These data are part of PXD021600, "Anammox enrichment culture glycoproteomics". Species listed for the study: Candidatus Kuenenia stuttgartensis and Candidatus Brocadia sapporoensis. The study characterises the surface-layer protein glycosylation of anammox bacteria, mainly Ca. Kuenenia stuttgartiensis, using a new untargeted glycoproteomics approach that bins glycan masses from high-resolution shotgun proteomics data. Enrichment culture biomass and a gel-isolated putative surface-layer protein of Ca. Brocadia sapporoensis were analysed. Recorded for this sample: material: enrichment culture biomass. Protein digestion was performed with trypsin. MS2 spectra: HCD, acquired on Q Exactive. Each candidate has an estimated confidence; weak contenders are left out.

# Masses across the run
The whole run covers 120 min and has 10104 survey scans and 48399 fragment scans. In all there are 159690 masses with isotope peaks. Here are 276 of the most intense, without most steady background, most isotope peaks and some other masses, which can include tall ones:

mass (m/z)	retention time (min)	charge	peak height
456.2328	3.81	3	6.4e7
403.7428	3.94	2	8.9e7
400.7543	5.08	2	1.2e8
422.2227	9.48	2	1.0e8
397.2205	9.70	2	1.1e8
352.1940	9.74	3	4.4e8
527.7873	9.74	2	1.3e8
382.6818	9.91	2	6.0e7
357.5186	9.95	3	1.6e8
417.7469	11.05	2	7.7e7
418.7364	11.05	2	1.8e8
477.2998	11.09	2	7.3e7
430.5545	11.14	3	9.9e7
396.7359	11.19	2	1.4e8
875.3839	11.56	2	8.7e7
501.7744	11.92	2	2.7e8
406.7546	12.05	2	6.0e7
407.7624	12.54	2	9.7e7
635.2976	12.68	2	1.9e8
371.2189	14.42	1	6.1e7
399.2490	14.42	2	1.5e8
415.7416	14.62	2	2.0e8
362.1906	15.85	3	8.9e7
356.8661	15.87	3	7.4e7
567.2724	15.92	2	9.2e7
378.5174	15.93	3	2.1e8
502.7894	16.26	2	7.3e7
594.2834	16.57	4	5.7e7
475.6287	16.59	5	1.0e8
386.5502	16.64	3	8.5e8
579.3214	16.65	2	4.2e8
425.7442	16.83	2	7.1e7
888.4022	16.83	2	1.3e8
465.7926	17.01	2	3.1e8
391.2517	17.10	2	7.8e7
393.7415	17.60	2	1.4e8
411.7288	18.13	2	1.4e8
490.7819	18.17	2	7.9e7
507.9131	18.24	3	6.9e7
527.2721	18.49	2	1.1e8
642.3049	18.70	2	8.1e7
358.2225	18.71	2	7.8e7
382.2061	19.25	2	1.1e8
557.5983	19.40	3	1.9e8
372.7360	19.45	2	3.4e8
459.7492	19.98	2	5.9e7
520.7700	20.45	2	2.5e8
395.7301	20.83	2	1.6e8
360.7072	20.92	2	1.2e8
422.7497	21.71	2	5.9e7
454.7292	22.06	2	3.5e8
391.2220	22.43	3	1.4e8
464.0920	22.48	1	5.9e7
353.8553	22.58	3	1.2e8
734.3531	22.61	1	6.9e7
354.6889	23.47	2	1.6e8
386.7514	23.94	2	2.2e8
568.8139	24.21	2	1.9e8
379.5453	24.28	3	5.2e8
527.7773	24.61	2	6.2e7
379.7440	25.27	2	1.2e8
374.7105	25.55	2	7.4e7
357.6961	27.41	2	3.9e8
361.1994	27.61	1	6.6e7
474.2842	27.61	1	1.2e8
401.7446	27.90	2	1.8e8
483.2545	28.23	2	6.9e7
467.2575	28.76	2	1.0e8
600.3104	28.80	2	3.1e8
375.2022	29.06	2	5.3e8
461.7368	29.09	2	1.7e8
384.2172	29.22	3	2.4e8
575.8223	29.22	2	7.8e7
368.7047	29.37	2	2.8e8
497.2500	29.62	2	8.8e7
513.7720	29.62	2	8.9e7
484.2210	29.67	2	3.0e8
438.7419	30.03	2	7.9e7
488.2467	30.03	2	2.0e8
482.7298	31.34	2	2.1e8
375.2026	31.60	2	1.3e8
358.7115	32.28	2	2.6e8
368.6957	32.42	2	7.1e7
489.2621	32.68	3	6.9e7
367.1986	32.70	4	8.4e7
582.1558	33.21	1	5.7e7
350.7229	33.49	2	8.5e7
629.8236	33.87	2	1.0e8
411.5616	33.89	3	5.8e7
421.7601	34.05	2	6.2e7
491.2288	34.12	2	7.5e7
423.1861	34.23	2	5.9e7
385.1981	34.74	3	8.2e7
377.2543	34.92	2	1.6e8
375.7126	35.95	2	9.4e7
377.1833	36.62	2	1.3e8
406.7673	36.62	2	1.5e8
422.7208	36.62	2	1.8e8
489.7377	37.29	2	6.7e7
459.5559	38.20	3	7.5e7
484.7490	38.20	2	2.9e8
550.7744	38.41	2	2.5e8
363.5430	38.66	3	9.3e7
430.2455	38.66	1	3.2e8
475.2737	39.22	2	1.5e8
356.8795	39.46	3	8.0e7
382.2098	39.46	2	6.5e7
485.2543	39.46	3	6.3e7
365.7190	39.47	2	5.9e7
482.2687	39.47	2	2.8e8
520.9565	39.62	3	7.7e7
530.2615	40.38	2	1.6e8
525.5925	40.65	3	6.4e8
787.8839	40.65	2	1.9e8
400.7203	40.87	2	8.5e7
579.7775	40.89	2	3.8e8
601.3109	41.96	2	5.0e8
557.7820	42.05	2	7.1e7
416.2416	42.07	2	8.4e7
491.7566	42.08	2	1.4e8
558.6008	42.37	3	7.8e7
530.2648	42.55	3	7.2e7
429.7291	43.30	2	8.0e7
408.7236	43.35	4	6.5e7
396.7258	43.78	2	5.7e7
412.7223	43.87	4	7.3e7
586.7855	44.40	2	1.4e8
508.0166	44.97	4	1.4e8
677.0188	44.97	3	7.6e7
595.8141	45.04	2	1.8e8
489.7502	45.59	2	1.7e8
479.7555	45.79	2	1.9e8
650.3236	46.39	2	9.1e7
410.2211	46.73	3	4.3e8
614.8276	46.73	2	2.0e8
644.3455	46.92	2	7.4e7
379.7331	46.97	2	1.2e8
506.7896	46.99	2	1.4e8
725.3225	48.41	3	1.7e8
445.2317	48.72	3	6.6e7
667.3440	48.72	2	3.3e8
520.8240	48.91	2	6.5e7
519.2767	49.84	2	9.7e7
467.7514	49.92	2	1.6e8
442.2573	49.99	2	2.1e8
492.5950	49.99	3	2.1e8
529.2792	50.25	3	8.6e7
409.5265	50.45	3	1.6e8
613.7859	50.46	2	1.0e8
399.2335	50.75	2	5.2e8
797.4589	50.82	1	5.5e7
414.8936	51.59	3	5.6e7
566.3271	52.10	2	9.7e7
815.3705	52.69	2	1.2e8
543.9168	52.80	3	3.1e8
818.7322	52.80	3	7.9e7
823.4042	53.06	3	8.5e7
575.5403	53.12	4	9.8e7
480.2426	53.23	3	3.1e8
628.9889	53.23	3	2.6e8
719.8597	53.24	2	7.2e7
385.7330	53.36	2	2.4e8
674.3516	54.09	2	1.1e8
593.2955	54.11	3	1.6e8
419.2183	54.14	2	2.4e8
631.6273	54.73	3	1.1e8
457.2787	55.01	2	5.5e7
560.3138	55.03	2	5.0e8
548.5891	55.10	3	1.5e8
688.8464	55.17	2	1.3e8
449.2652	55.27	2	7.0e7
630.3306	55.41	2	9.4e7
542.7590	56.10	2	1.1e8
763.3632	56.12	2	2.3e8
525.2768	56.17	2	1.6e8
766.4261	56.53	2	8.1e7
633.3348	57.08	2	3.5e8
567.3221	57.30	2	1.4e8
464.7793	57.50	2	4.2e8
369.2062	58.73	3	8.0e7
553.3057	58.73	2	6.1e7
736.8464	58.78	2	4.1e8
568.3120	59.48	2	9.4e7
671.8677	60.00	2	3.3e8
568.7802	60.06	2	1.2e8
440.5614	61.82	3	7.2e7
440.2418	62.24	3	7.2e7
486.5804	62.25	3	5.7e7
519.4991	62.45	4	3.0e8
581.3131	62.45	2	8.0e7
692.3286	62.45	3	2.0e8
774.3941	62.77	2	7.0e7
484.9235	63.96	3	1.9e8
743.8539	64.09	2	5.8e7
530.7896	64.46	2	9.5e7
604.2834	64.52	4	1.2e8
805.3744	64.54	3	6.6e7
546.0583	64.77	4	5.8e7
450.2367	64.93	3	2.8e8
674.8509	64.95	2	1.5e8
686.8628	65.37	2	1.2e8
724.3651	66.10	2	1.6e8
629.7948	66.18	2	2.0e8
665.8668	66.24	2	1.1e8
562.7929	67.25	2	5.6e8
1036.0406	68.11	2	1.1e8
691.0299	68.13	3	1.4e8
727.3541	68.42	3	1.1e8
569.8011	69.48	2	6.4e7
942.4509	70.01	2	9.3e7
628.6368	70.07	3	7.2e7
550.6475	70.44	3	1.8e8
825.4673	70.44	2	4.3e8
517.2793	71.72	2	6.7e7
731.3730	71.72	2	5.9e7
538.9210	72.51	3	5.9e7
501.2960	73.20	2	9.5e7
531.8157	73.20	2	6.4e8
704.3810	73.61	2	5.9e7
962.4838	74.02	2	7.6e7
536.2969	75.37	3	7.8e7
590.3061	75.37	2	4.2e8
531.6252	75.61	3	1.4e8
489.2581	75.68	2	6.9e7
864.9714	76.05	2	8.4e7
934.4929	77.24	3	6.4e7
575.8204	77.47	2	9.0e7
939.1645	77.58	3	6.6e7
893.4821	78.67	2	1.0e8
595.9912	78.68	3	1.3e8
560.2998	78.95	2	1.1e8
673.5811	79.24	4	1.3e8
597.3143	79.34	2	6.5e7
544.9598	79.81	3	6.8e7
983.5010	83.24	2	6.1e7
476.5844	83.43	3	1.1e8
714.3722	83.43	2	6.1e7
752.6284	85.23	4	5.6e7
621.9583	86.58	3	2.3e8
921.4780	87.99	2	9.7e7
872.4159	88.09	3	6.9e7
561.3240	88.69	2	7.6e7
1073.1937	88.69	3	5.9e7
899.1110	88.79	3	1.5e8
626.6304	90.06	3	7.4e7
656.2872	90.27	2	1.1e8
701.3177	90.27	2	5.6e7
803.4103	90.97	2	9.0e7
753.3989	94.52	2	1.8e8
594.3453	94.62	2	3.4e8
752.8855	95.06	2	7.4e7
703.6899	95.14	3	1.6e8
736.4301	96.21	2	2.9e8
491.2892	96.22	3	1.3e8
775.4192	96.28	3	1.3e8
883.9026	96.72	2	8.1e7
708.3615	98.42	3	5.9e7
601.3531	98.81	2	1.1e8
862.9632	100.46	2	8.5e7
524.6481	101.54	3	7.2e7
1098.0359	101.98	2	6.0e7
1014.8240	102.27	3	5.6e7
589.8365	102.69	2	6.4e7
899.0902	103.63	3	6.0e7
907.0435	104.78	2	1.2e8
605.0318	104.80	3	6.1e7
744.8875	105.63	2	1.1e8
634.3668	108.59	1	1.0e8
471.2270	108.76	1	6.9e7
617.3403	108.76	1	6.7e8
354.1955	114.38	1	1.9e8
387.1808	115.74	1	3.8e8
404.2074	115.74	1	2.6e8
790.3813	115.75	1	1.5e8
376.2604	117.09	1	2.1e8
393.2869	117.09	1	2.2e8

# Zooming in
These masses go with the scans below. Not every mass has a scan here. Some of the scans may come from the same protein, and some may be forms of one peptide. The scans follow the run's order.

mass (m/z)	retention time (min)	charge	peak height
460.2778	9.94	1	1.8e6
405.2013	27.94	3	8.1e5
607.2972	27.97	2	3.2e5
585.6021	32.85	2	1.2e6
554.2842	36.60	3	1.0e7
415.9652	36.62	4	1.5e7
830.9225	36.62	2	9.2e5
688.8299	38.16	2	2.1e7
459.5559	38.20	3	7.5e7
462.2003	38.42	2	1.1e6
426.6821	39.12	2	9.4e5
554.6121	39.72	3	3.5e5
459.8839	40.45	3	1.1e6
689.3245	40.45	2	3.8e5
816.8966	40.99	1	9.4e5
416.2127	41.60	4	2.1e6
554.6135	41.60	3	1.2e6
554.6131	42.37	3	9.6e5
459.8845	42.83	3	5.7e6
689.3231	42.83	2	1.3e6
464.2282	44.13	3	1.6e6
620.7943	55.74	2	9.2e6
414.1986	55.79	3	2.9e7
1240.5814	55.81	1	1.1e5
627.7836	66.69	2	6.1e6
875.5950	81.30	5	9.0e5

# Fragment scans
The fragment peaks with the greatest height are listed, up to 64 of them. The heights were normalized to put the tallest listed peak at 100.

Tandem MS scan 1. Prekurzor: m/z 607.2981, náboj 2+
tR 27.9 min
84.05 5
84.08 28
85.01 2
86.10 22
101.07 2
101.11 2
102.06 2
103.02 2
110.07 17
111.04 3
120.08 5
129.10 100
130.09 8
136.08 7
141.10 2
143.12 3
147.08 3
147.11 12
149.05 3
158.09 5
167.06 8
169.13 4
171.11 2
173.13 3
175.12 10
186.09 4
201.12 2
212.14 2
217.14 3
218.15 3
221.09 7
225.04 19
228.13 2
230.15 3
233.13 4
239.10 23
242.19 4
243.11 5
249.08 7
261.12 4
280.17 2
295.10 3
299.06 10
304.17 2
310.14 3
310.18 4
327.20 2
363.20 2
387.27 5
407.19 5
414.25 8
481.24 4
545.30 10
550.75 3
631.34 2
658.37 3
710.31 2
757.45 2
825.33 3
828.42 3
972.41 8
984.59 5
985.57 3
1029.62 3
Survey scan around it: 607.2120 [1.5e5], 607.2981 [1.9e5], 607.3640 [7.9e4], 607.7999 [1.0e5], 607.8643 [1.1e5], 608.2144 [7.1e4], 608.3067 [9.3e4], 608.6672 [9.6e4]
Plausible peptides:
- LKFDNDGNYK - high, 95%
Source protein: Hydrazine synthase subunit alpha (kuste2861, Q1Q0T2, Kuenenia stuttgartiensis)
Fragment annotation:
- y1-H2O, 129.10
- K-NH3 immonium, 84.08
- L/I immonium, 86.10
- y1, 147.11
- y8, 972.41
- y1-NH3, 130.09
- Y immonium, 136.08
- F immonium, 120.08
- y3-NH3, 407.19
- y4, 481.24
- b2, 242.19
- y2, 310.18
- y7, 825.33
- y9++, 550.75
- y6, 710.31
- K immonium, 101.11

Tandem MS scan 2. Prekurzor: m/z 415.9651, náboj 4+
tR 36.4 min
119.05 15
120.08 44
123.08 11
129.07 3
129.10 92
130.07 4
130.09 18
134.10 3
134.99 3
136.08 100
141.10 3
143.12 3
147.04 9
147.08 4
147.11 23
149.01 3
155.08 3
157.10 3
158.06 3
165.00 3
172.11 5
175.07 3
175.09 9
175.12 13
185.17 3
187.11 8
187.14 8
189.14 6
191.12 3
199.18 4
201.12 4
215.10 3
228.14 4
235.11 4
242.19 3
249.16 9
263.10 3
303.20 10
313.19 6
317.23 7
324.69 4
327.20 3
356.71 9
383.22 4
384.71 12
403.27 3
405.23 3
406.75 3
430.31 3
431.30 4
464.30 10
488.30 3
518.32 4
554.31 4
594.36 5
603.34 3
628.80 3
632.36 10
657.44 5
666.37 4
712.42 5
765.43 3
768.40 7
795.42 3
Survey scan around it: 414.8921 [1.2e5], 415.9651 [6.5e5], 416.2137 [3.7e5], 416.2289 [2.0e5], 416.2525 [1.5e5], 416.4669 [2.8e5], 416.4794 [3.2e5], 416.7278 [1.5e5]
Plausible peptides:
- YLKFDNDGNYKGVK - high, 90%
Source protein: Hydrazine synthase subunit alpha (kuste2861, Q1Q0T2, Kuenenia stuttgartiensis)
Fragment annotation:
- Y immonium, 136.08
- y1-H2O, 129.10
- F immonium, 120.08
- y1, 147.11
- y1-NH3, 130.09
- y3, 303.20
- a2, 249.16
- y5, 594.36
- y4, 431.30
- y7++, 383.22
- y7, 765.43
- y11++, 628.80

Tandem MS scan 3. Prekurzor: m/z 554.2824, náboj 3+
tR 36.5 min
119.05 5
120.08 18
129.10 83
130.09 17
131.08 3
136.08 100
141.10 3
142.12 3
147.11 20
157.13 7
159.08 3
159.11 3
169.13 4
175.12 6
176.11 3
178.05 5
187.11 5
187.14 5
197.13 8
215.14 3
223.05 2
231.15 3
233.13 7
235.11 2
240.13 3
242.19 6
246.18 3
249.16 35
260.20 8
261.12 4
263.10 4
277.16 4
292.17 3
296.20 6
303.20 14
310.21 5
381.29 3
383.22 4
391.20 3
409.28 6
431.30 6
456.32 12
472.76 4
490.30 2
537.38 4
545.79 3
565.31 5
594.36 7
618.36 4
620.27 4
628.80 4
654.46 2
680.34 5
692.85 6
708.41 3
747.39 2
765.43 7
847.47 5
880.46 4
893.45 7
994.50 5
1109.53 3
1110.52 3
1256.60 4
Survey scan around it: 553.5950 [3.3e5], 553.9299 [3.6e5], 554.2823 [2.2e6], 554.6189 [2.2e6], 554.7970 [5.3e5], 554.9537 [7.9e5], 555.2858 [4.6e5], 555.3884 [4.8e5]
The same neutral mass as scan 2, in a different charge state and at about the same time. The peaks in common include scan 2's y1, y3, y4, y5, y7, y7++ and y11++.
Plausible peptides:
- YLKFDNDGNYKGVK - high, 90%
Source protein: Hydrazine synthase subunit alpha (kuste2861, Q1Q0T2, Kuenenia stuttgartiensis)
Fragment annotation:
- Y immonium, 136.08
- y1-H2O, 129.10
- a2, 249.16
- y1, 147.11
- F immonium, 120.08
- y1-NH3, 130.09
- y3, 303.20
- y5, 594.36
- y7, 765.43
- int. LK, 242.19
- y12++, 692.85
- y4, 431.30
- y9, 994.50
- y7++, 383.22
- b2, 277.16
- y11++, 628.80
- y11, 1256.60
- int. FD, 263.10
- y8, 880.46
- y10, 1109.53
- b6++, 391.20
- int. YK, 292.17
- y6, 708.41
- y2, 246.18
- int. FD-CO, 235.11

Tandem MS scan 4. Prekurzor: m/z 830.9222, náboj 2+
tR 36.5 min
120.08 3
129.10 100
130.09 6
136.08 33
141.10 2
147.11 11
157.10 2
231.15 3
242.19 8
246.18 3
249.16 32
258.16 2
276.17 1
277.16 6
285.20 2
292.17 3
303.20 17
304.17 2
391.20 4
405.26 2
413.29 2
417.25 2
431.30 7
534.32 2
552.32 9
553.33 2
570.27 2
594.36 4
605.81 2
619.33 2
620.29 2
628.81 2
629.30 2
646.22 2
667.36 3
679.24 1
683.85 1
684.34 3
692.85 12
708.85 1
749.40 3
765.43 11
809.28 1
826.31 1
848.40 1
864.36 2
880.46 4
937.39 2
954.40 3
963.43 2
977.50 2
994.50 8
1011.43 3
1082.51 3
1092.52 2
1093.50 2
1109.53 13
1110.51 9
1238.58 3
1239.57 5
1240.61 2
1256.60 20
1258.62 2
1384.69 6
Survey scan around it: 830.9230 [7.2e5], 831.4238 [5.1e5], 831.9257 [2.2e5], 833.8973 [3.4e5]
The same neutral mass as scan 2, in a different charge state and at about the same time. The peaks in common include that scan's y1, y3, y4, y5 and y7.
Plausible peptides:
- YLKFDNDGNYKGVK - very high, 99%
Source protein: Hydrazine synthase subunit alpha (kuste2861, Q1Q0T2, Kuenenia stuttgartiensis)
Fragment annotation:
- y1-H2O, 129.10
- Y immonium, 136.08
- a2, 249.16
- y11, 1256.60
- y3, 303.20
- y10, 1109.53
- y12++, 692.85
- y1, 147.11
- y7, 765.43
- b4, 552.32
- int. LK, 242.19
- y9, 994.50
- y4, 431.30
- y1-NH3, 130.09
- b2, 277.16
- y12, 1384.69
- y11-NH3, 1239.57
- y5, 594.36
- int. KFD, 391.20
- y8, 880.46
- y11-H2O, 1238.58
- y13++, 749.40
- y12-NH3++, 684.34
- y2, 246.18
- int. YK, 292.17
- F immonium, 120.08
- y11-NH3++, 620.29
- b4-H2O, 534.32
- b3, 405.26
- y3-H2O, 285.20
- int. GV, 157.10
- int. KF, 276.17
- y12-H2O++, 683.85

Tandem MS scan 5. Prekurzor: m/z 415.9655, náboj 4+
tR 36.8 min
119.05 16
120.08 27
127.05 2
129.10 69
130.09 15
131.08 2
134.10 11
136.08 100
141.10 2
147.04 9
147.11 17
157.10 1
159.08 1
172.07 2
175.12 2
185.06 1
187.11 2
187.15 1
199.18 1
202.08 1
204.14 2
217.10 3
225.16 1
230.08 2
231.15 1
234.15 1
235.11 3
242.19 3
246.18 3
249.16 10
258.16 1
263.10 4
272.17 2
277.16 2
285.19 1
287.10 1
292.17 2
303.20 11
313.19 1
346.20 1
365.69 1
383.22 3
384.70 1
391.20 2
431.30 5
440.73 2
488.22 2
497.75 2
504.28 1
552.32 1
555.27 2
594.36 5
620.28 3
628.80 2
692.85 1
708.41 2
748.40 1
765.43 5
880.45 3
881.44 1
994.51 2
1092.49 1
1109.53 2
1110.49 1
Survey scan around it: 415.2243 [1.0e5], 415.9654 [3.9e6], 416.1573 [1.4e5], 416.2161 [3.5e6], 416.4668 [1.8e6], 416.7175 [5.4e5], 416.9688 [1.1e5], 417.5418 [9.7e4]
The same precursor as scan 2 and at about the same time. Recurring here: that scan's y1, y3, y4, y5, y7, y7++ and y11++.
Plausible peptides:
- YLKFDNDGNYKGVK - very high, 99%
Source protein: Hydrazine synthase subunit alpha (kuste2861, Q1Q0T2, Kuenenia stuttgartiensis)
Fragment annotation:
- Y immonium, 136.08
- y1-H2O, 129.10
- F immonium, 120.08
- y1, 147.11
- y1-NH3, 130.09
- y3, 303.20
- a2, 249.16
- y5, 594.36
- y7, 765.43
- y4, 431.30
- int. FD, 263.10
- y7++, 383.22
- int. FD-CO, 235.11
- int. LK, 242.19
- y8, 880.45
- y2, 246.18
- y8++, 440.73
- y10++, 555.27
- b6++, 391.20
- y11++, 628.80
- int. YK, 292.17
- int. DN, 230.08
- y6, 708.41
- y9++, 497.75
- b2, 277.16
- int. GN, 172.07
- y10, 1109.53
- y9, 994.51
- y3-H2O, 285.19
- int. NDG, 287.10
- int. DN-CO, 202.08
- int. GV, 157.10
- y12++, 692.85
- int. LKFD, 504.28
- b4, 552.32
- y6-NH3++, 346.20
- y7-NH3, 748.40

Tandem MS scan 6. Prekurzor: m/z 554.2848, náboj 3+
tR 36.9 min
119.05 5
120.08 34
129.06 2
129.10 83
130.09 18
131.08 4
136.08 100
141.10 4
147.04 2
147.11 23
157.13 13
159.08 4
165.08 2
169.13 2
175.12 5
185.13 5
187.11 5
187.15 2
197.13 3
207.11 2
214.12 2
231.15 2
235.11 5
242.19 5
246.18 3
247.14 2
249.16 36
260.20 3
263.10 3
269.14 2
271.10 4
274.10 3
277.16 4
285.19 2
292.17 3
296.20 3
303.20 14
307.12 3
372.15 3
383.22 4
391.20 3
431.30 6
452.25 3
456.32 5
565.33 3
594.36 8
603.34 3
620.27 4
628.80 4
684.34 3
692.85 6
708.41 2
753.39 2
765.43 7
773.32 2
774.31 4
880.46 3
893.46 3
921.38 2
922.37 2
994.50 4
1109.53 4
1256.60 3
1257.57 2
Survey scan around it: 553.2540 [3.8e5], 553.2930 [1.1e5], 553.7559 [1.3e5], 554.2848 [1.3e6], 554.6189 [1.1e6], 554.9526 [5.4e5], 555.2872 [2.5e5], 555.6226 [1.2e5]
Same neutral mass as scan 5, in a different charge state and at about the same time. The peaks in common include that scan's y6, y7, y7++, y8, y9, y10, y11++ and y12++.
Plausible peptides:
- YLKFDNDGNYKGVK - very high, 99%
Source protein: Hydrazine synthase subunit alpha (kuste2861, Q1Q0T2, Kuenenia stuttgartiensis)
Fragment annotation:
- Y immonium, 136.08
- y1-H2O, 129.10
- a2, 249.16
- F immonium, 120.08
- y1, 147.11
- y1-NH3, 130.09
- y3, 303.20
- y5, 594.36
- y7, 765.43
- y4, 431.30
- y12++, 692.85
- int. LK, 242.19
- int. FD-CO, 235.11
- y7++, 383.22
- y11++, 628.80
- b2, 277.16
- y10, 1109.53
- y9, 994.50
- int. FD, 263.10
- y11, 1256.60
- int. YK, 292.17
- y8, 880.46
- b6++, 391.20
- y12-NH3++, 684.34
- y2, 246.18
- y6, 708.41
- y3-H2O, 285.19

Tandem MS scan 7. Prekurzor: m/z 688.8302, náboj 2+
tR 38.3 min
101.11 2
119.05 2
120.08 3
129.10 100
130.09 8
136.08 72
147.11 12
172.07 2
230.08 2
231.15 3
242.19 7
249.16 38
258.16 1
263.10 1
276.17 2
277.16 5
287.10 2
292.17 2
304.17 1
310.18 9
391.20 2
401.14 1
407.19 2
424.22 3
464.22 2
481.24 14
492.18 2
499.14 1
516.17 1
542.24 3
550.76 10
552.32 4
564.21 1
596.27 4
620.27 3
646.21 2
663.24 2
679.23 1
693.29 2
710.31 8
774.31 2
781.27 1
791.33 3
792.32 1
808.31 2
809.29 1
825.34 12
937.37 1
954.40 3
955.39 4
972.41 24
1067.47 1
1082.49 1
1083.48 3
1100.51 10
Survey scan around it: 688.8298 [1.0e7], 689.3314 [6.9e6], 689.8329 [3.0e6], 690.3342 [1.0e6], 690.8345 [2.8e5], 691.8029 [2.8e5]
Against scan 1, the neutral mass is about 163.06 Da heavier. Shared peaks include scan 1's y1, y2, y4, y6, y7, y8 and y9++.
Plausible peptides:
- YLKFDNDGNYK - very high, 99%
Source protein: Hydrazine synthase subunit alpha (kuste2861, Q1Q0T2, Kuenenia stuttgartiensis)
Fragment annotation:
- y1-H2O, 129.10
- Y immonium, 136.08
- a2, 249.16
- y8, 972.41
- y4, 481.24
- y7, 825.34
- y1, 147.11
- y9, 1100.51
- y9++, 550.76
- y2, 310.18
- y6, 710.31
- y1-NH3, 130.09
- int. LK, 242.19
- b2, 277.16
- b4, 552.32
- y5, 596.27
- y8-NH3, 955.39
- y9-NH3++, 542.24
- y9-NH3, 1083.48
- F immonium, 120.08
- y8-H2O, 954.40
- y3, 424.22
- b6++, 391.20
- K immonium, 101.11
- y7-NH3, 808.31
- int. NDG, 287.10
- y2-H2O, 292.17
- int. FDND, 492.18
- int. DN, 230.08
- int. GN, 172.07
- y6-NH3, 693.29
- y4-NH3, 464.22
- int. KF, 276.17
- y3-NH3, 407.19
- b9, 1067.47
- int. NDGN, 401.14
- y9-H2O, 1082.49
- int. FD, 263.10

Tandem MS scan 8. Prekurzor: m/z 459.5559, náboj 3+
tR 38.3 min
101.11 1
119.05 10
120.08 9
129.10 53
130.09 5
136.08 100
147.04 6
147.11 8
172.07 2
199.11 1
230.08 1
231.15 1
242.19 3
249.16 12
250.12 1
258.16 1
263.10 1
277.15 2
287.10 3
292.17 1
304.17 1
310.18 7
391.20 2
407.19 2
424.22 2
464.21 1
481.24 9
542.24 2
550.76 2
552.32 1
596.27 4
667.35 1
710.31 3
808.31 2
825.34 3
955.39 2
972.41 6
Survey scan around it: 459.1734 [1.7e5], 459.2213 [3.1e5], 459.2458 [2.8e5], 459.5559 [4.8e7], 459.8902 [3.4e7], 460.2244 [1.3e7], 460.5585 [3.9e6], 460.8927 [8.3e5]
The same neutral mass as scan 7, at another charge and at about the same time. Shared peaks include that scan's y2, y3, y4, y5, y6, y7, y8 and y9++.
Plausible peptides:
- YLKFDNDGNYK - very high, 99%
Source protein: Hydrazine synthase subunit alpha (kuste2861, Q1Q0T2, Kuenenia stuttgartiensis)
Fragment annotation:
- Y immonium, 136.08
- y1-H2O, 129.10
- a2, 249.16
- y4, 481.24
- F immonium, 120.08
- y1, 147.11
- y2, 310.18
- y8, 972.41
- y1-NH3, 130.09
- y5, 596.27
- int. LK, 242.19
- y7, 825.34
- y6, 710.31
- int. NDG, 287.10
- y8-NH3, 955.39
- b6++, 391.20
- int. GN, 172.07
- y9-NH3++, 542.24
- y3, 424.22
- y9++, 550.76
- b2, 277.15
- y7-NH3, 808.31
- y3-NH3, 407.19
- int. DN, 230.08
- K immonium, 101.11
- y2-H2O, 292.17
- y4-NH3, 464.21
- b4, 552.32
- b5, 667.35
- int. FD, 263.10

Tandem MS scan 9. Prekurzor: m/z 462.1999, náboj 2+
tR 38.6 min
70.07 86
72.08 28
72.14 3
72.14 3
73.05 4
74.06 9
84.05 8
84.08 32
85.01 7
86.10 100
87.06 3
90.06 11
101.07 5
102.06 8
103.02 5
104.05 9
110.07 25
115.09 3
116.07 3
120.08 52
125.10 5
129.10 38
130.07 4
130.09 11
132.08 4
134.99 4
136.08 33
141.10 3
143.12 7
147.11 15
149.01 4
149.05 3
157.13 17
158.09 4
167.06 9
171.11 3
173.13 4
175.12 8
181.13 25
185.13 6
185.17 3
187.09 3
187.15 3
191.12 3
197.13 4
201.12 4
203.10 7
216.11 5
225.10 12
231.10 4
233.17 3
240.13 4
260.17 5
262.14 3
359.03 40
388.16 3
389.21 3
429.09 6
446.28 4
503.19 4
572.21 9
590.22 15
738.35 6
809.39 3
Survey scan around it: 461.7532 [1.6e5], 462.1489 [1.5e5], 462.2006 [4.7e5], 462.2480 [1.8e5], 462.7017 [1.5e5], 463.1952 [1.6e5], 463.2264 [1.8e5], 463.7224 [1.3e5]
Plausible peptides:
- SHYDSPFA - low, 60%
- none of these - low, 40%
Source protein: Hydrazine synthase subunit alpha (kuste2861, Q1Q0T2, Kuenenia stuttgartiensis), if the peptide is right
Fragment annotation:
- P immonium, 70.07
- F immonium, 120.08
- Y immonium, 136.08
- H immonium, 110.07
- b5, 590.22
- b2, 225.10
- y1, 90.06
- b5-H2O, 572.21
- b4, 503.19
- b3, 388.16

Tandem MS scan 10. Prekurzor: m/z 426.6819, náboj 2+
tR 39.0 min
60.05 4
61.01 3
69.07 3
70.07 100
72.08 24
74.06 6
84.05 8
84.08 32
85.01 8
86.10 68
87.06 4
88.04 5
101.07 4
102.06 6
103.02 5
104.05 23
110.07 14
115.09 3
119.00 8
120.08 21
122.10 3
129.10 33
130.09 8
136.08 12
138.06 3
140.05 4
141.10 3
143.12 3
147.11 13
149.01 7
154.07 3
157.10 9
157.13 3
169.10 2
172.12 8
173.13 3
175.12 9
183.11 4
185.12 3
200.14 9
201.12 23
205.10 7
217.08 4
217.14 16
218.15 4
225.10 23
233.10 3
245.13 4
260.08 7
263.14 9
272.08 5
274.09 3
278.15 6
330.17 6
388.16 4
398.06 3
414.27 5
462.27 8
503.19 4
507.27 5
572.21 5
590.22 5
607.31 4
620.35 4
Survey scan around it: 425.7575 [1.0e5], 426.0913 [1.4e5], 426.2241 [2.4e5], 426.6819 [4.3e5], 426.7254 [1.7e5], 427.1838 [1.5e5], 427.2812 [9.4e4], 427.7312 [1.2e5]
Plausible peptides:
- SHYDSPF - high, 95%
Source protein: Hydrazine synthase subunit alpha (kuste2861, Q1Q0T2, Kuenenia stuttgartiensis)
Fragment annotation:
- P immonium, 70.07
- b2, 225.10
- F immonium, 120.08
- H immonium, 110.07
- Y immonium, 136.08
- y2, 263.14
- b5, 590.22
- D immonium, 88.04
- b5-H2O, 572.21
- b3, 388.16
- a1, 60.05
- y2-H2O, 245.13
- b4, 503.19

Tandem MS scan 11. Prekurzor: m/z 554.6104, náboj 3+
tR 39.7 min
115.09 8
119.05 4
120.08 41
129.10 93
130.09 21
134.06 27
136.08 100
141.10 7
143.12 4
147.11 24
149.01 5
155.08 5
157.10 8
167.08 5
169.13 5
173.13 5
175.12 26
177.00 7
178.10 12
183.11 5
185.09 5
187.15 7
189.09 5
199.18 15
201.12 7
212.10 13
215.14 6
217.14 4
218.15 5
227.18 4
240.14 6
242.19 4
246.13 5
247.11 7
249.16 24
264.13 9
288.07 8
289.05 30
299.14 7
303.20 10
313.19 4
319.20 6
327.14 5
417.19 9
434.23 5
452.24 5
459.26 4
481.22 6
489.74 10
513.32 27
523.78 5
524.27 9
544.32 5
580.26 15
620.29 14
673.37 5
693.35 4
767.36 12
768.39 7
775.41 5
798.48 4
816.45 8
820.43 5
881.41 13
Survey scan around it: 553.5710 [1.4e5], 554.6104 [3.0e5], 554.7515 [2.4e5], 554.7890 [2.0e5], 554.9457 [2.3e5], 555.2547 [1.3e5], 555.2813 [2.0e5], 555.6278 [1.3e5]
Plausible peptides:
- YLKFDN[+0.9840]DGNYKGVK - very low, 15%
- YLKFDNDGN[+0.9840]YKGVK - very low, 10%
- none of these - moderate, 75%
Source protein: Hydrazine synthase subunit alpha (kuste2861, Q1Q0T2, Kuenenia stuttgartiensis), if the peptide is right
Fragment annotation under the best match:
- Y immonium, 136.08
- y1-H2O, 129.10
- F immonium, 120.08
- a2, 249.16
- y1, 147.11
- y1-NH3, 130.09
- y11-H2O++, 620.29
- y3, 303.20
- y9-NH3++, 489.74
- y12++, 693.35

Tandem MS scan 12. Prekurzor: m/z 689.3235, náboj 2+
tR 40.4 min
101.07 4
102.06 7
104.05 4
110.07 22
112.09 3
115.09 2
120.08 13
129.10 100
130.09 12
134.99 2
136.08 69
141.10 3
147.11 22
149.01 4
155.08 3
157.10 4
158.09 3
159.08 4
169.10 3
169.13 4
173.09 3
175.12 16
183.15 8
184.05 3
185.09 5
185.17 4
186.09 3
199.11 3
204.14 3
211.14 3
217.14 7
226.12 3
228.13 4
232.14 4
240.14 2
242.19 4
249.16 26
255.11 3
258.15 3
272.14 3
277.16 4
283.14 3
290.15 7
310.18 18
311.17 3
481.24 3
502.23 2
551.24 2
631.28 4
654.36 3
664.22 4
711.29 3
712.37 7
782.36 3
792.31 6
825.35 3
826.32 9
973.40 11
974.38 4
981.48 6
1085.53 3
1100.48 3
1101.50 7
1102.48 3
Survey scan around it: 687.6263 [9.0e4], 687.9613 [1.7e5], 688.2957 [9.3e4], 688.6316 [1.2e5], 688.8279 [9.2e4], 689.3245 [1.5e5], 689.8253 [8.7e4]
Against scan 8, the neutral mass is about 0.99 Da heavier. Recurring here: scan 8's b2, y1, y2 and y4. Moved by the same mass, divided by the ion's charge: scan 8's y6 to 711.29, y7 to 826.32, y8 to 973.40, y9++ to 551.24.
Plausible peptides:
- YLKFDN[+0.9840]DGNYK - high, 90%
- YLKFDNDGN[+0.9840]YK - very low, 5%
Source protein: Hydrazine synthase subunit alpha (kuste2861, Q1Q0T2, Kuenenia stuttgartiensis)
Fragment annotation under the best match:
- y1-H2O, 129.10
- Y immonium, 136.08
- a2, 249.16
- y1, 147.11
- y2, 310.18
- F immonium, 120.08
- y1-NH3, 130.09
- y8, 973.40
- y7, 826.32
- y9, 1101.50
- b2, 277.16
- y6, 711.29
- y4, 481.24
- y9++, 551.24

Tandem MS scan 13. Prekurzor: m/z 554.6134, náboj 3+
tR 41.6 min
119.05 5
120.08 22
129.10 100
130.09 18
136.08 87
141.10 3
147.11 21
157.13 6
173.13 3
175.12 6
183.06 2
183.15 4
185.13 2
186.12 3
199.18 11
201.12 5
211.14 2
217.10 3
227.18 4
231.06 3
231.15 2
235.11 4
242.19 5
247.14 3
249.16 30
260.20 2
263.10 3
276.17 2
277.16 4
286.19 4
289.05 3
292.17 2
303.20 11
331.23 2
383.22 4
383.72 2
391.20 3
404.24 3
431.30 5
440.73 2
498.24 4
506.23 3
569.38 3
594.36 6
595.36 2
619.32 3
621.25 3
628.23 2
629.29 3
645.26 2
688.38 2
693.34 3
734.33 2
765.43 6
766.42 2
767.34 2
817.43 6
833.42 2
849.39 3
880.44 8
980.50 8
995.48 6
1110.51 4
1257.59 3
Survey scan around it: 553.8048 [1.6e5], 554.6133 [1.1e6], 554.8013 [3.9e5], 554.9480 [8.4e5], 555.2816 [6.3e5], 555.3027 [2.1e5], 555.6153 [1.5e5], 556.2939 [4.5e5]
Relative to scan 5, the neutral mass is about 0.99 Da heavier. The peaks in common include scan 5's y1, y3, y4, y5, y7, y7++, y8 and y8++. Moved by the same mass, divided by the ion's charge: scan 5's y9 to 995.48, y9++ to 498.24, y10 to 1110.51, y11++ to 629.29, y12++ to 693.34.
Plausible peptides:
- YLKFDN[+0.9840]DGNYKGVK - very high, 98%
Source protein: Hydrazine synthase subunit alpha (kuste2861, Q1Q0T2, Kuenenia stuttgartiensis)
Fragment annotation:
- y1-H2O, 129.10
- Y immonium, 136.08
- a2, 249.16
- F immonium, 120.08
- y1, 147.11
- y1-NH3, 130.09
- y3, 303.20
- y8, 880.44
- y7, 765.43
- y9, 995.48
- y5, 594.36
- int. LK, 242.19
- y4, 431.30
- y10, 1110.51
- y9++, 498.24
- y7++, 383.22
- int. FD-CO, 235.11
- b2, 277.16
- y12++, 693.34
- int. KFD, 391.20
- int. DN[+0.9840], 231.06
- y11++, 629.29
- int. FD, 263.10
- y11, 1257.59
- int. KG, 186.12
- int. KFDN[+0.9840], 506.23
- int. YK, 292.17
- y8++, 440.73
- int. KF, 276.17

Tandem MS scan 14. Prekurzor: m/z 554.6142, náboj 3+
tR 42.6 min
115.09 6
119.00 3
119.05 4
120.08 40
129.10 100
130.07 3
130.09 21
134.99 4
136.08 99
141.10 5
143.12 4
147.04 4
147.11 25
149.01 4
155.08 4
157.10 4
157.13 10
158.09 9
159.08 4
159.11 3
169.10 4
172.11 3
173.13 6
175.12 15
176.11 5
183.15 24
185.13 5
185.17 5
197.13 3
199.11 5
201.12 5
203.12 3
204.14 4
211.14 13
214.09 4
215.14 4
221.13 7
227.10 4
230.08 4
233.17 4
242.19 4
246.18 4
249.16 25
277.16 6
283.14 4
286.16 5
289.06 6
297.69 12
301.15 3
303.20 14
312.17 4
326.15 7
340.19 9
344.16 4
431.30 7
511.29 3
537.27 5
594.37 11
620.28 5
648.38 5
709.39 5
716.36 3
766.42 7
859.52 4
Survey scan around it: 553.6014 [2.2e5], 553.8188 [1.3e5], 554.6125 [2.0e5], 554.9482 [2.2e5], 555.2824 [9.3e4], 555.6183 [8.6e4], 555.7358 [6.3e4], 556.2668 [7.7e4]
Same precursor as scan 13. A modification may sit on another residue here, which would move the fragments between the two sites. Recurring here: scan 13's b2, y1, y3, y4 and y5.
Plausible peptides:
- YLKFDNDGN[+0.9840]YKGVK - very high, 98%
Source protein: Hydrazine synthase subunit alpha (kuste2861, Q1Q0T2, Kuenenia stuttgartiensis)
Fragment annotation:
- y1-H2O, 129.10
- Y immonium, 136.08
- F immonium, 120.08
- y1, 147.11
- a2, 249.16
- y1-NH3, 130.09
- y3, 303.20
- y5++, 297.69
- y5, 594.37
- y7, 766.42
- y4, 431.30
- b2, 277.16
- y11-H2O++, 620.28
- y6, 709.39
- y2, 246.18
- int. LK, 242.19
- int. DN, 230.08
- int. GV, 157.10

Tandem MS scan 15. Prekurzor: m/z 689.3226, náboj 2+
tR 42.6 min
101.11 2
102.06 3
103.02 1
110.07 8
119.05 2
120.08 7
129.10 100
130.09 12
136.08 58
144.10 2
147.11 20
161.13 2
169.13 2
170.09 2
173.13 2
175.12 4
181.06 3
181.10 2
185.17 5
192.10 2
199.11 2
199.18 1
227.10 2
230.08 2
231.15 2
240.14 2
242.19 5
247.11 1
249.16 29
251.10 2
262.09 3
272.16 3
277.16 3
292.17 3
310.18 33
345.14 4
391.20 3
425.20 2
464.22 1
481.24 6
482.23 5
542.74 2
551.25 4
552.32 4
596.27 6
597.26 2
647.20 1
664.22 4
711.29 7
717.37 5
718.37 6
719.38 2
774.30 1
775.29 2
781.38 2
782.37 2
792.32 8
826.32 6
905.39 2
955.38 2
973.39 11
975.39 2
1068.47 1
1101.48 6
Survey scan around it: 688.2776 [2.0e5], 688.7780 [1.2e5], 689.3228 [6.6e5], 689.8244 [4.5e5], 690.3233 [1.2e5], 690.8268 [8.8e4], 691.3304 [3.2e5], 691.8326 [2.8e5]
The same precursor as scan 12, but 2 min later. A modification may sit on another residue here, which would move the fragments between the two sites. Recurring here: scan 12's b2, y1, y2, y6, y7, y8, y9 and y9++.
Plausible peptides:
- YLKFDNDGN[+0.9840]YK - moderate, 65%
- YLKFDN[+0.9840]DGNYK - very low, 35%
Source protein: Hydrazine synthase subunit alpha (kuste2861, Q1Q0T2, Kuenenia stuttgartiensis)
Fragment annotation under the best match:
- y1-H2O, 129.10
- Y immonium, 136.08
- y2, 310.18
- a2, 249.16
- y1, 147.11
- y1-NH3, 130.09
- y8, 973.39
- y6, 711.29
- F immonium, 120.08
- y7, 826.32
- y9, 1101.48
- int. LK, 242.19
- y4, 482.23
- b4, 552.32
- y9++, 551.25
- y2-H2O, 292.17
- b2, 277.16
- b6++, 391.20
- y8-H2O, 955.38
- int. DN, 230.08
- K immonium, 101.11
- b6, 781.38
- y3, 425.20
- b9, 1068.47

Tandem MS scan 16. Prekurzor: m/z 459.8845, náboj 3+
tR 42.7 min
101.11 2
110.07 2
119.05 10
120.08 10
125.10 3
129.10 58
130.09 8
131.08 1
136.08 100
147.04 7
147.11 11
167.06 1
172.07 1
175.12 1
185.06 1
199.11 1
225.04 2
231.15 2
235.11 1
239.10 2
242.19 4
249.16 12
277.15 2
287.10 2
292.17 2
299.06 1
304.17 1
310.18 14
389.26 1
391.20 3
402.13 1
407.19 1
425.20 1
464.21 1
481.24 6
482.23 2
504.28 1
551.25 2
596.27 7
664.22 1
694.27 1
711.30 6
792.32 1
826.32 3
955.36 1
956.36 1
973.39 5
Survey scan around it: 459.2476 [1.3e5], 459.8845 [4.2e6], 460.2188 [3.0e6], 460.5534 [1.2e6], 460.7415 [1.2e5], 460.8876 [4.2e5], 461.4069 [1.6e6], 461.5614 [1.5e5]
The same neutral mass as scan 12, in a different charge state, but 2 min later. The peaks in common include that scan's b2, y1, y2, y4, y6, y7, y8 and y9++.
Plausible peptides:
- YLKFDN[+0.9840]DGNYK - moderate, 80%
- YLKFDNDGN[+0.9840]YK - very low, 15%
Source protein: Hydrazine synthase subunit alpha (kuste2861, Q1Q0T2, Kuenenia stuttgartiensis)
Fragment annotation under the best match:
- Y immonium, 136.08
- y1-H2O, 129.10
- y2, 310.18
- a2, 249.16
- y1, 147.11
- F immonium, 120.08
- y1-NH3, 130.09
- y5, 596.27
- y4, 481.24
- y6, 711.30
- y8, 973.39
- int. LK, 242.19
- y7, 826.32
- int. KFD, 391.20
- y9++, 551.25
- int. DGN, 287.10
- b2, 277.15
- y2-H2O, 292.17
- K immonium, 101.11
- int. LKFD, 504.28
- int. LKF, 389.26
- y3-NH3, 407.19
- int. GN, 172.07
- y4-NH3, 464.21
- int. N[+0.9840]DGN, 402.13
- y8-NH3, 956.36
- y6-NH3, 694.27

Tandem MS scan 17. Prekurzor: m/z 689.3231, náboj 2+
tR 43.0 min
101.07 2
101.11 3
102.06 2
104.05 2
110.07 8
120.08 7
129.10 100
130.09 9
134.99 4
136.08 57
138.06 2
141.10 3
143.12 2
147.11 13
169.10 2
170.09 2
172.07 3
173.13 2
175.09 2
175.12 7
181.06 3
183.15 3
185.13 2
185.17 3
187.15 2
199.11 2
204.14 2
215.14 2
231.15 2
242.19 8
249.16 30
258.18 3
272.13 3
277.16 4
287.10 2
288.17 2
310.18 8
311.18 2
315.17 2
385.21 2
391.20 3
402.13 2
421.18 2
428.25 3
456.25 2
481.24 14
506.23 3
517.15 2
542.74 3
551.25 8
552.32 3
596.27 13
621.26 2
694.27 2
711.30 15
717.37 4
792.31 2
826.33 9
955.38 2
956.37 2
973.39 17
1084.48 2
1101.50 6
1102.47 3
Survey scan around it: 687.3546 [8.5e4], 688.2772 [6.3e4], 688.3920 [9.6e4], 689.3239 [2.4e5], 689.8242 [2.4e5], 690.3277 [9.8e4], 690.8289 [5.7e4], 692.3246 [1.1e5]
Same precursor as scan 12, but 3 min later. Recurring here: scan 12's y1, y2, y4, y6, y7, y8, y9 and y9++.
Plausible peptides:
- YLKFDN[+0.9840]DGNYK - very high, 99%
Source protein: Hydrazine synthase subunit alpha (kuste2861, Q1Q0T2, Kuenenia stuttgartiensis)
Fragment annotation:
- y1-H2O, 129.10
- Y immonium, 136.08
- a2, 249.16
- y8, 973.39
- y6, 711.30
- y4, 481.24
- y1, 147.11
- y5, 596.27
- y7, 826.33
- y1-NH3, 130.09
- y2, 310.18
- int. LK, 242.19
- y9++, 551.25
- F immonium, 120.08
- y9, 1101.50
- b2, 277.16
- int. KFDN[+0.9840], 506.23
- b4, 552.32
- int. KFD, 391.20
- y9-NH3++, 542.74
- int. GN, 172.07
- K immonium, 101.11
- int. N[+0.9840]DGN, 402.13
- y8-NH3, 956.37
- y8-H2O, 955.38
- int. DGN, 287.10
- y6-NH3, 694.27

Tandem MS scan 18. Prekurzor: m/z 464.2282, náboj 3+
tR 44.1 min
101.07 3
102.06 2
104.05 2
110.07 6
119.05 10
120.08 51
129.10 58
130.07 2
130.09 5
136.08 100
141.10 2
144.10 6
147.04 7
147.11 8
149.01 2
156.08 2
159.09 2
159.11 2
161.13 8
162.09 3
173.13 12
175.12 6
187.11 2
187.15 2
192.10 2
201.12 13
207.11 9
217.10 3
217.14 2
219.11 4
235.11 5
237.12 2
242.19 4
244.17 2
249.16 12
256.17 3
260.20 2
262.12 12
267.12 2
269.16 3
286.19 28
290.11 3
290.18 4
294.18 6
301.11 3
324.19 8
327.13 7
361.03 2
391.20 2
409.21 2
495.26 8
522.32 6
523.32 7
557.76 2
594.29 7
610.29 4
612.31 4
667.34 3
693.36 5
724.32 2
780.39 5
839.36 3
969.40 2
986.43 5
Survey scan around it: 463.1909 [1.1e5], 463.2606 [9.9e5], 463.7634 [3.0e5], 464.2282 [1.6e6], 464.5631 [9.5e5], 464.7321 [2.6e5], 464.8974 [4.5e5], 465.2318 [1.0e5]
Plausible peptides: no peptide assigned

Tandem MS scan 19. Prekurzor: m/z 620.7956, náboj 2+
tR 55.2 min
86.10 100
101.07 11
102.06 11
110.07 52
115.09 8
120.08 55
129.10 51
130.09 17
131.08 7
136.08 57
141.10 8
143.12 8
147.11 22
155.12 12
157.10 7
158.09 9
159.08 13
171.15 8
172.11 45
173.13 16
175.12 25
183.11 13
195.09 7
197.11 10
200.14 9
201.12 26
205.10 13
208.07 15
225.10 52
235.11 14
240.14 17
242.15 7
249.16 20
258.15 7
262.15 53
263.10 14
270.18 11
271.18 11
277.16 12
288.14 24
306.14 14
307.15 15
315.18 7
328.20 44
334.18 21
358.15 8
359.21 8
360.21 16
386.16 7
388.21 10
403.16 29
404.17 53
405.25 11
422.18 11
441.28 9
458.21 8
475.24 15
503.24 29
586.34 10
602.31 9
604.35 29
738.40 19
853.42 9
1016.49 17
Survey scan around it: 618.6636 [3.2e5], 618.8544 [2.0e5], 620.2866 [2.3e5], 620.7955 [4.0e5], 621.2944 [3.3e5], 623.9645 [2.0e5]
Plausible peptides: not identified

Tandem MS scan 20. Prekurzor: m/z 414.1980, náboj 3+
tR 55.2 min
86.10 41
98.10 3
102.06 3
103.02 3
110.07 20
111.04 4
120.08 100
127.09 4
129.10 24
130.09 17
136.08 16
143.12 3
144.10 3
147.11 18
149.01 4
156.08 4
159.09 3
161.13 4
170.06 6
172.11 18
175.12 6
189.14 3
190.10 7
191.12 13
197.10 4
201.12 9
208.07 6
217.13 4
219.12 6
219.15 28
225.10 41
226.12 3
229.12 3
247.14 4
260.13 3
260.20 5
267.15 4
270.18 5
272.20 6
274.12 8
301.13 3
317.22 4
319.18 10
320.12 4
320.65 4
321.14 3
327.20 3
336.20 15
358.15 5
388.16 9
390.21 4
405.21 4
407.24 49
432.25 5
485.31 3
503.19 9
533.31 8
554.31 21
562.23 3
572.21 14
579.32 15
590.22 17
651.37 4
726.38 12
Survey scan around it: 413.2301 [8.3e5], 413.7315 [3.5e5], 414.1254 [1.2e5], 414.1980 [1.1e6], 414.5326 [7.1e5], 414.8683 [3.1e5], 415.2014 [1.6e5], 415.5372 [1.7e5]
Against scan 10, this peptide measures about 388.22 Da heavier. The peaks in common include that scan's b2, b3, b4 and b5. Moved by the same mass: that scan's y2 to 651.37 (y5 here).
Plausible peptides:
- SHYDSPFAFR[+14.0157] - high, 90%
Source protein: Hydrazine synthase subunit alpha (kuste2861, Q1Q0T2, Kuenenia stuttgartiensis)
Fragment annotation:
- F immonium, 120.08
- y3, 407.24
- b2, 225.10
- y4, 554.31
- H immonium, 110.07
- y1-NH3, 172.11
- b5, 590.22
- Y immonium, 136.08
- y2, 336.20
- b5-H2O, 572.21
- int. FA-CO, 191.12
- y2-NH3, 319.18
- b3, 388.16
- b4, 503.19
- int. FA, 219.12
- y3-NH3, 390.21
- a2, 197.10
- y5, 651.37
- int. HY, 301.13
- y1, 189.14
- a5, 562.23

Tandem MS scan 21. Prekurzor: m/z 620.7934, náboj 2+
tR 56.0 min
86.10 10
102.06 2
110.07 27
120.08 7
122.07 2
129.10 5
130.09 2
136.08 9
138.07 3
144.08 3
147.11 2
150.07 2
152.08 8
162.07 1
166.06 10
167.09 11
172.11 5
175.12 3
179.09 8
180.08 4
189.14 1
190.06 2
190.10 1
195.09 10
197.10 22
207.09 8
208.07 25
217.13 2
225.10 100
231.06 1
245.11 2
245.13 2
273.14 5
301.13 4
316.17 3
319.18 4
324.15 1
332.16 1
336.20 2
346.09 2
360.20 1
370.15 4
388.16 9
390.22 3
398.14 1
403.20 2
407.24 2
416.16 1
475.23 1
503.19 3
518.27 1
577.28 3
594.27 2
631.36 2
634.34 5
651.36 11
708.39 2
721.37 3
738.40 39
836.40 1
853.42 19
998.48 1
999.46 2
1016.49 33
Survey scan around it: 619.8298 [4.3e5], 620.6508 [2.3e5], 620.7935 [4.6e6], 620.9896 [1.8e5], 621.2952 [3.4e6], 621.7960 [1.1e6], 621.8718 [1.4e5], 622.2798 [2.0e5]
The same neutral mass as scan 20, at another charge. The peaks in common include scan 20's b2, b3, b4, y1, y2, y3 and y5.
Plausible peptides:
- SHYDSPFAFR[+14.0157] - high, 90%
Source protein: Hydrazine synthase subunit alpha (kuste2861, Q1Q0T2, Kuenenia stuttgartiensis)
Fragment annotation:
- b2, 225.10
- y6, 738.40
- y8, 1016.49
- H immonium, 110.07
- a2, 197.10
- y7, 853.42
- y5, 651.36
- Y immonium, 136.08
- b3, 388.16
- b2-H2O, 207.09
- F immonium, 120.08
- int. HY-CO, 273.14
- y5-NH3, 634.34
- y1-NH3, 172.11
- y2-NH3, 319.18
- int. HY, 301.13
- b3-H2O, 370.15
- int. PFA, 316.17
- y9++, 577.28
- b4, 503.19
- y6-NH3, 721.37
- y3-NH3, 390.22
- y2, 336.20
- int. PF-CO, 217.13
- y3, 407.24
- int. SPFA, 403.20
- y8-NH3, 999.46
- int. PF, 245.13
- y7-NH3, 836.40
- int. SPF, 332.16
- y1, 189.14
- int. HYD, 416.16
- y8-H2O, 998.48

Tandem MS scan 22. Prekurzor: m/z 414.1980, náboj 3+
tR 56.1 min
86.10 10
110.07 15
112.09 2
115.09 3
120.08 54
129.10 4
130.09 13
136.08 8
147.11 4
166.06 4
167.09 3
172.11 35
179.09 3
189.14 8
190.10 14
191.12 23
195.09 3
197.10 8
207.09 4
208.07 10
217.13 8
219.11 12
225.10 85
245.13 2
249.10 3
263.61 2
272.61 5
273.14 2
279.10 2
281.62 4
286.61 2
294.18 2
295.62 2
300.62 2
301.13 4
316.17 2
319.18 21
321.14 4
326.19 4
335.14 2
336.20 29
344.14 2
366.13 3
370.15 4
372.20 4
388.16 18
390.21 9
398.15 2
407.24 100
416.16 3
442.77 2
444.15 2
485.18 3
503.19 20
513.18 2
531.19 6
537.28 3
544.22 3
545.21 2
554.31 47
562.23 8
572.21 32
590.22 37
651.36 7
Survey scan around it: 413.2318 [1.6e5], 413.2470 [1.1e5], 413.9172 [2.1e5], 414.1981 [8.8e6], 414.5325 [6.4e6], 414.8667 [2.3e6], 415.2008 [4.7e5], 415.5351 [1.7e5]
Same precursor as scan 20. Shared peaks include scan 20's b3, b4, b5, y1, y2, y3, y4 and y5.
Plausible peptides:
- SHYDSPFAFR[+14.0157] - high, 90%
Source protein: Hydrazine synthase subunit alpha (kuste2861, Q1Q0T2, Kuenenia stuttgartiensis)
Fragment annotation:
- y3, 407.24
- b2, 225.10
- F immonium, 120.08
- y4, 554.31
- b5, 590.22
- y1-NH3, 172.11
- b5-H2O, 572.21
- y2, 336.20
- int. FA-CO, 191.12
- y2-NH3, 319.18
- b4, 503.19
- b3, 388.16
- H immonium, 110.07
- int. FA, 219.11
- y3-NH3, 390.21
- int. PF-CO, 217.13
- a2, 197.10
- Y immonium, 136.08
- y1, 189.14
- a5, 562.23
- y5, 651.36
- int. HY, 301.13
- b2-H2O, 207.09
- y5++, 326.19
- b3-H2O, 370.15
- int. YDS, 366.13
- int. HYD, 416.16
- y4-NH3, 537.28
- b4-H2O, 485.18
- int. PFA, 316.17
- b6++, 344.14
- int. PF, 245.13
- b5-H2O++, 286.61
- int. YD, 279.10
- b5++, 295.62
- int. HY-CO, 273.14
- b6-H2O++, 335.14

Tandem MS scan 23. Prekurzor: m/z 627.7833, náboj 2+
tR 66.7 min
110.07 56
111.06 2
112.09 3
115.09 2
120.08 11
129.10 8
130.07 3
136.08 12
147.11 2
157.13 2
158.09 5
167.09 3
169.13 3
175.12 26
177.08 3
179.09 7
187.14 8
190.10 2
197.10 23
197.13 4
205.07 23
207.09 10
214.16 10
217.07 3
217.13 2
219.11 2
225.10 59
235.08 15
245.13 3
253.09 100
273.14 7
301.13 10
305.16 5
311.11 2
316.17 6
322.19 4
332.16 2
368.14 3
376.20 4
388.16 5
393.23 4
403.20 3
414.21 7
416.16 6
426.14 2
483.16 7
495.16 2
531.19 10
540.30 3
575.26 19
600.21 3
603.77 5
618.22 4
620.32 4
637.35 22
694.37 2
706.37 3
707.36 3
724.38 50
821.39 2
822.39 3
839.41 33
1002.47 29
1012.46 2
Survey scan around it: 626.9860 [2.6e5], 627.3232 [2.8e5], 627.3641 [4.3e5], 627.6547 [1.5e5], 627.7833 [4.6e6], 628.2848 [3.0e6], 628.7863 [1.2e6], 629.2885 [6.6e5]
Plausible peptides:
- [+27.9949]-SHYDSPFAFR - high, 90%
Source protein: Hydrazine synthase subunit alpha (kuste2861, Q1Q0T2, Kuenenia stuttgartiensis)
Fragment annotation:
- b2, 253.09
- a2, 225.10
- H immonium, 110.07
- y6, 724.38
- y7, 839.41
- y8, 1002.47
- y1, 175.12
- y5, 637.35
- b2-H2O, 235.08
- Y immonium, 136.08
- F immonium, 120.08
- int. HY, 301.13
- b4, 531.19
- int. HY-CO, 273.14
- b3, 416.16
- int. PFA, 316.17
- a3, 388.16
- y1-NH3, 158.09
- y2-NH3, 305.16
- y2, 322.19
- y5-NH3, 620.32
- y3, 393.23
- b5, 618.22
- y3-NH3, 376.20
- int. PF, 245.13
- b5-H2O, 600.21
- y4, 540.30
- int. SPFA, 403.20
- y6-NH3, 707.36
- y7-NH3, 822.39
- R-NH3 immonium, 112.09
- y6-H2O, 706.37
- int. SPF, 332.16
- int. PF-CO, 217.13
- int. FA, 219.11
- y7-H2O, 821.39

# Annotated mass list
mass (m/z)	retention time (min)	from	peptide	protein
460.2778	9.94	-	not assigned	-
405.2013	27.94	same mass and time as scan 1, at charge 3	LKFDNDGNYK	kuste2861
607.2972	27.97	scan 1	LKFDNDGNYK	kuste2861
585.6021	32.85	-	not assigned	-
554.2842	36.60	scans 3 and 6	YLKFDNDGNYKGVK	kuste2861
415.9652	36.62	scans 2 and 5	YLKFDNDGNYKGVK	kuste2861
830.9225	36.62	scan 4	YLKFDNDGNYKGVK	kuste2861
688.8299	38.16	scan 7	YLKFDNDGNYK	kuste2861
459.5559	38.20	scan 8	YLKFDNDGNYK	kuste2861
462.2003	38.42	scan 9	SHYDSPFA (uncertain)	kuste2861, if the peptide is right
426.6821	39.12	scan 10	SHYDSPF	kuste2861
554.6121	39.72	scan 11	YLKFDN[+0.9840]DGNYKGVK (only a guess)	kuste2861, if the peptide is right
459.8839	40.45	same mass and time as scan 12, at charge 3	YLKFDN[+0.9840]DGNYK (site uncertain)	kuste2861
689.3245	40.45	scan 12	YLKFDN[+0.9840]DGNYK (site uncertain)	kuste2861
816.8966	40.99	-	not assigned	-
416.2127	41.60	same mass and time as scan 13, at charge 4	YLKFDN[+0.9840]DGNYKGVK	kuste2861
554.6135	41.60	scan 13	YLKFDN[+0.9840]DGNYKGVK	kuste2861
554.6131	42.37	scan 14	YLKFDNDGN[+0.9840]YKGVK	kuste2861
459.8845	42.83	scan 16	YLKFDN[+0.9840]DGNYK (site uncertain)	kuste2861
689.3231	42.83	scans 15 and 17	YLKFDN[+0.9840]DGNYK	kuste2861
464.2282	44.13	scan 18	not assigned	-
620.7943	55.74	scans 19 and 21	SHYDSPFAFR[+14.0157]	kuste2861
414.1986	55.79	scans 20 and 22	SHYDSPFAFR[+14.0157]	kuste2861
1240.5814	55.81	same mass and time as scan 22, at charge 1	SHYDSPFAFR[+14.0157]	kuste2861
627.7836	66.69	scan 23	[+27.9949]-SHYDSPFAFR	kuste2861
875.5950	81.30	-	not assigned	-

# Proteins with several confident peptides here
- Scans 1, 2, 3, 4, 5, 6, 7, 8, 10, 12, 13, 14, 15, 16, 17, 20, 21, 22 and 23: 5 peptides of Hydrazine synthase subunit alpha (kuste2861, Q1Q0T2, Kuenenia stuttgartiensis). These scans cover residues 613-636 of its 809 residues. Scans 9 and 11 may belong here too.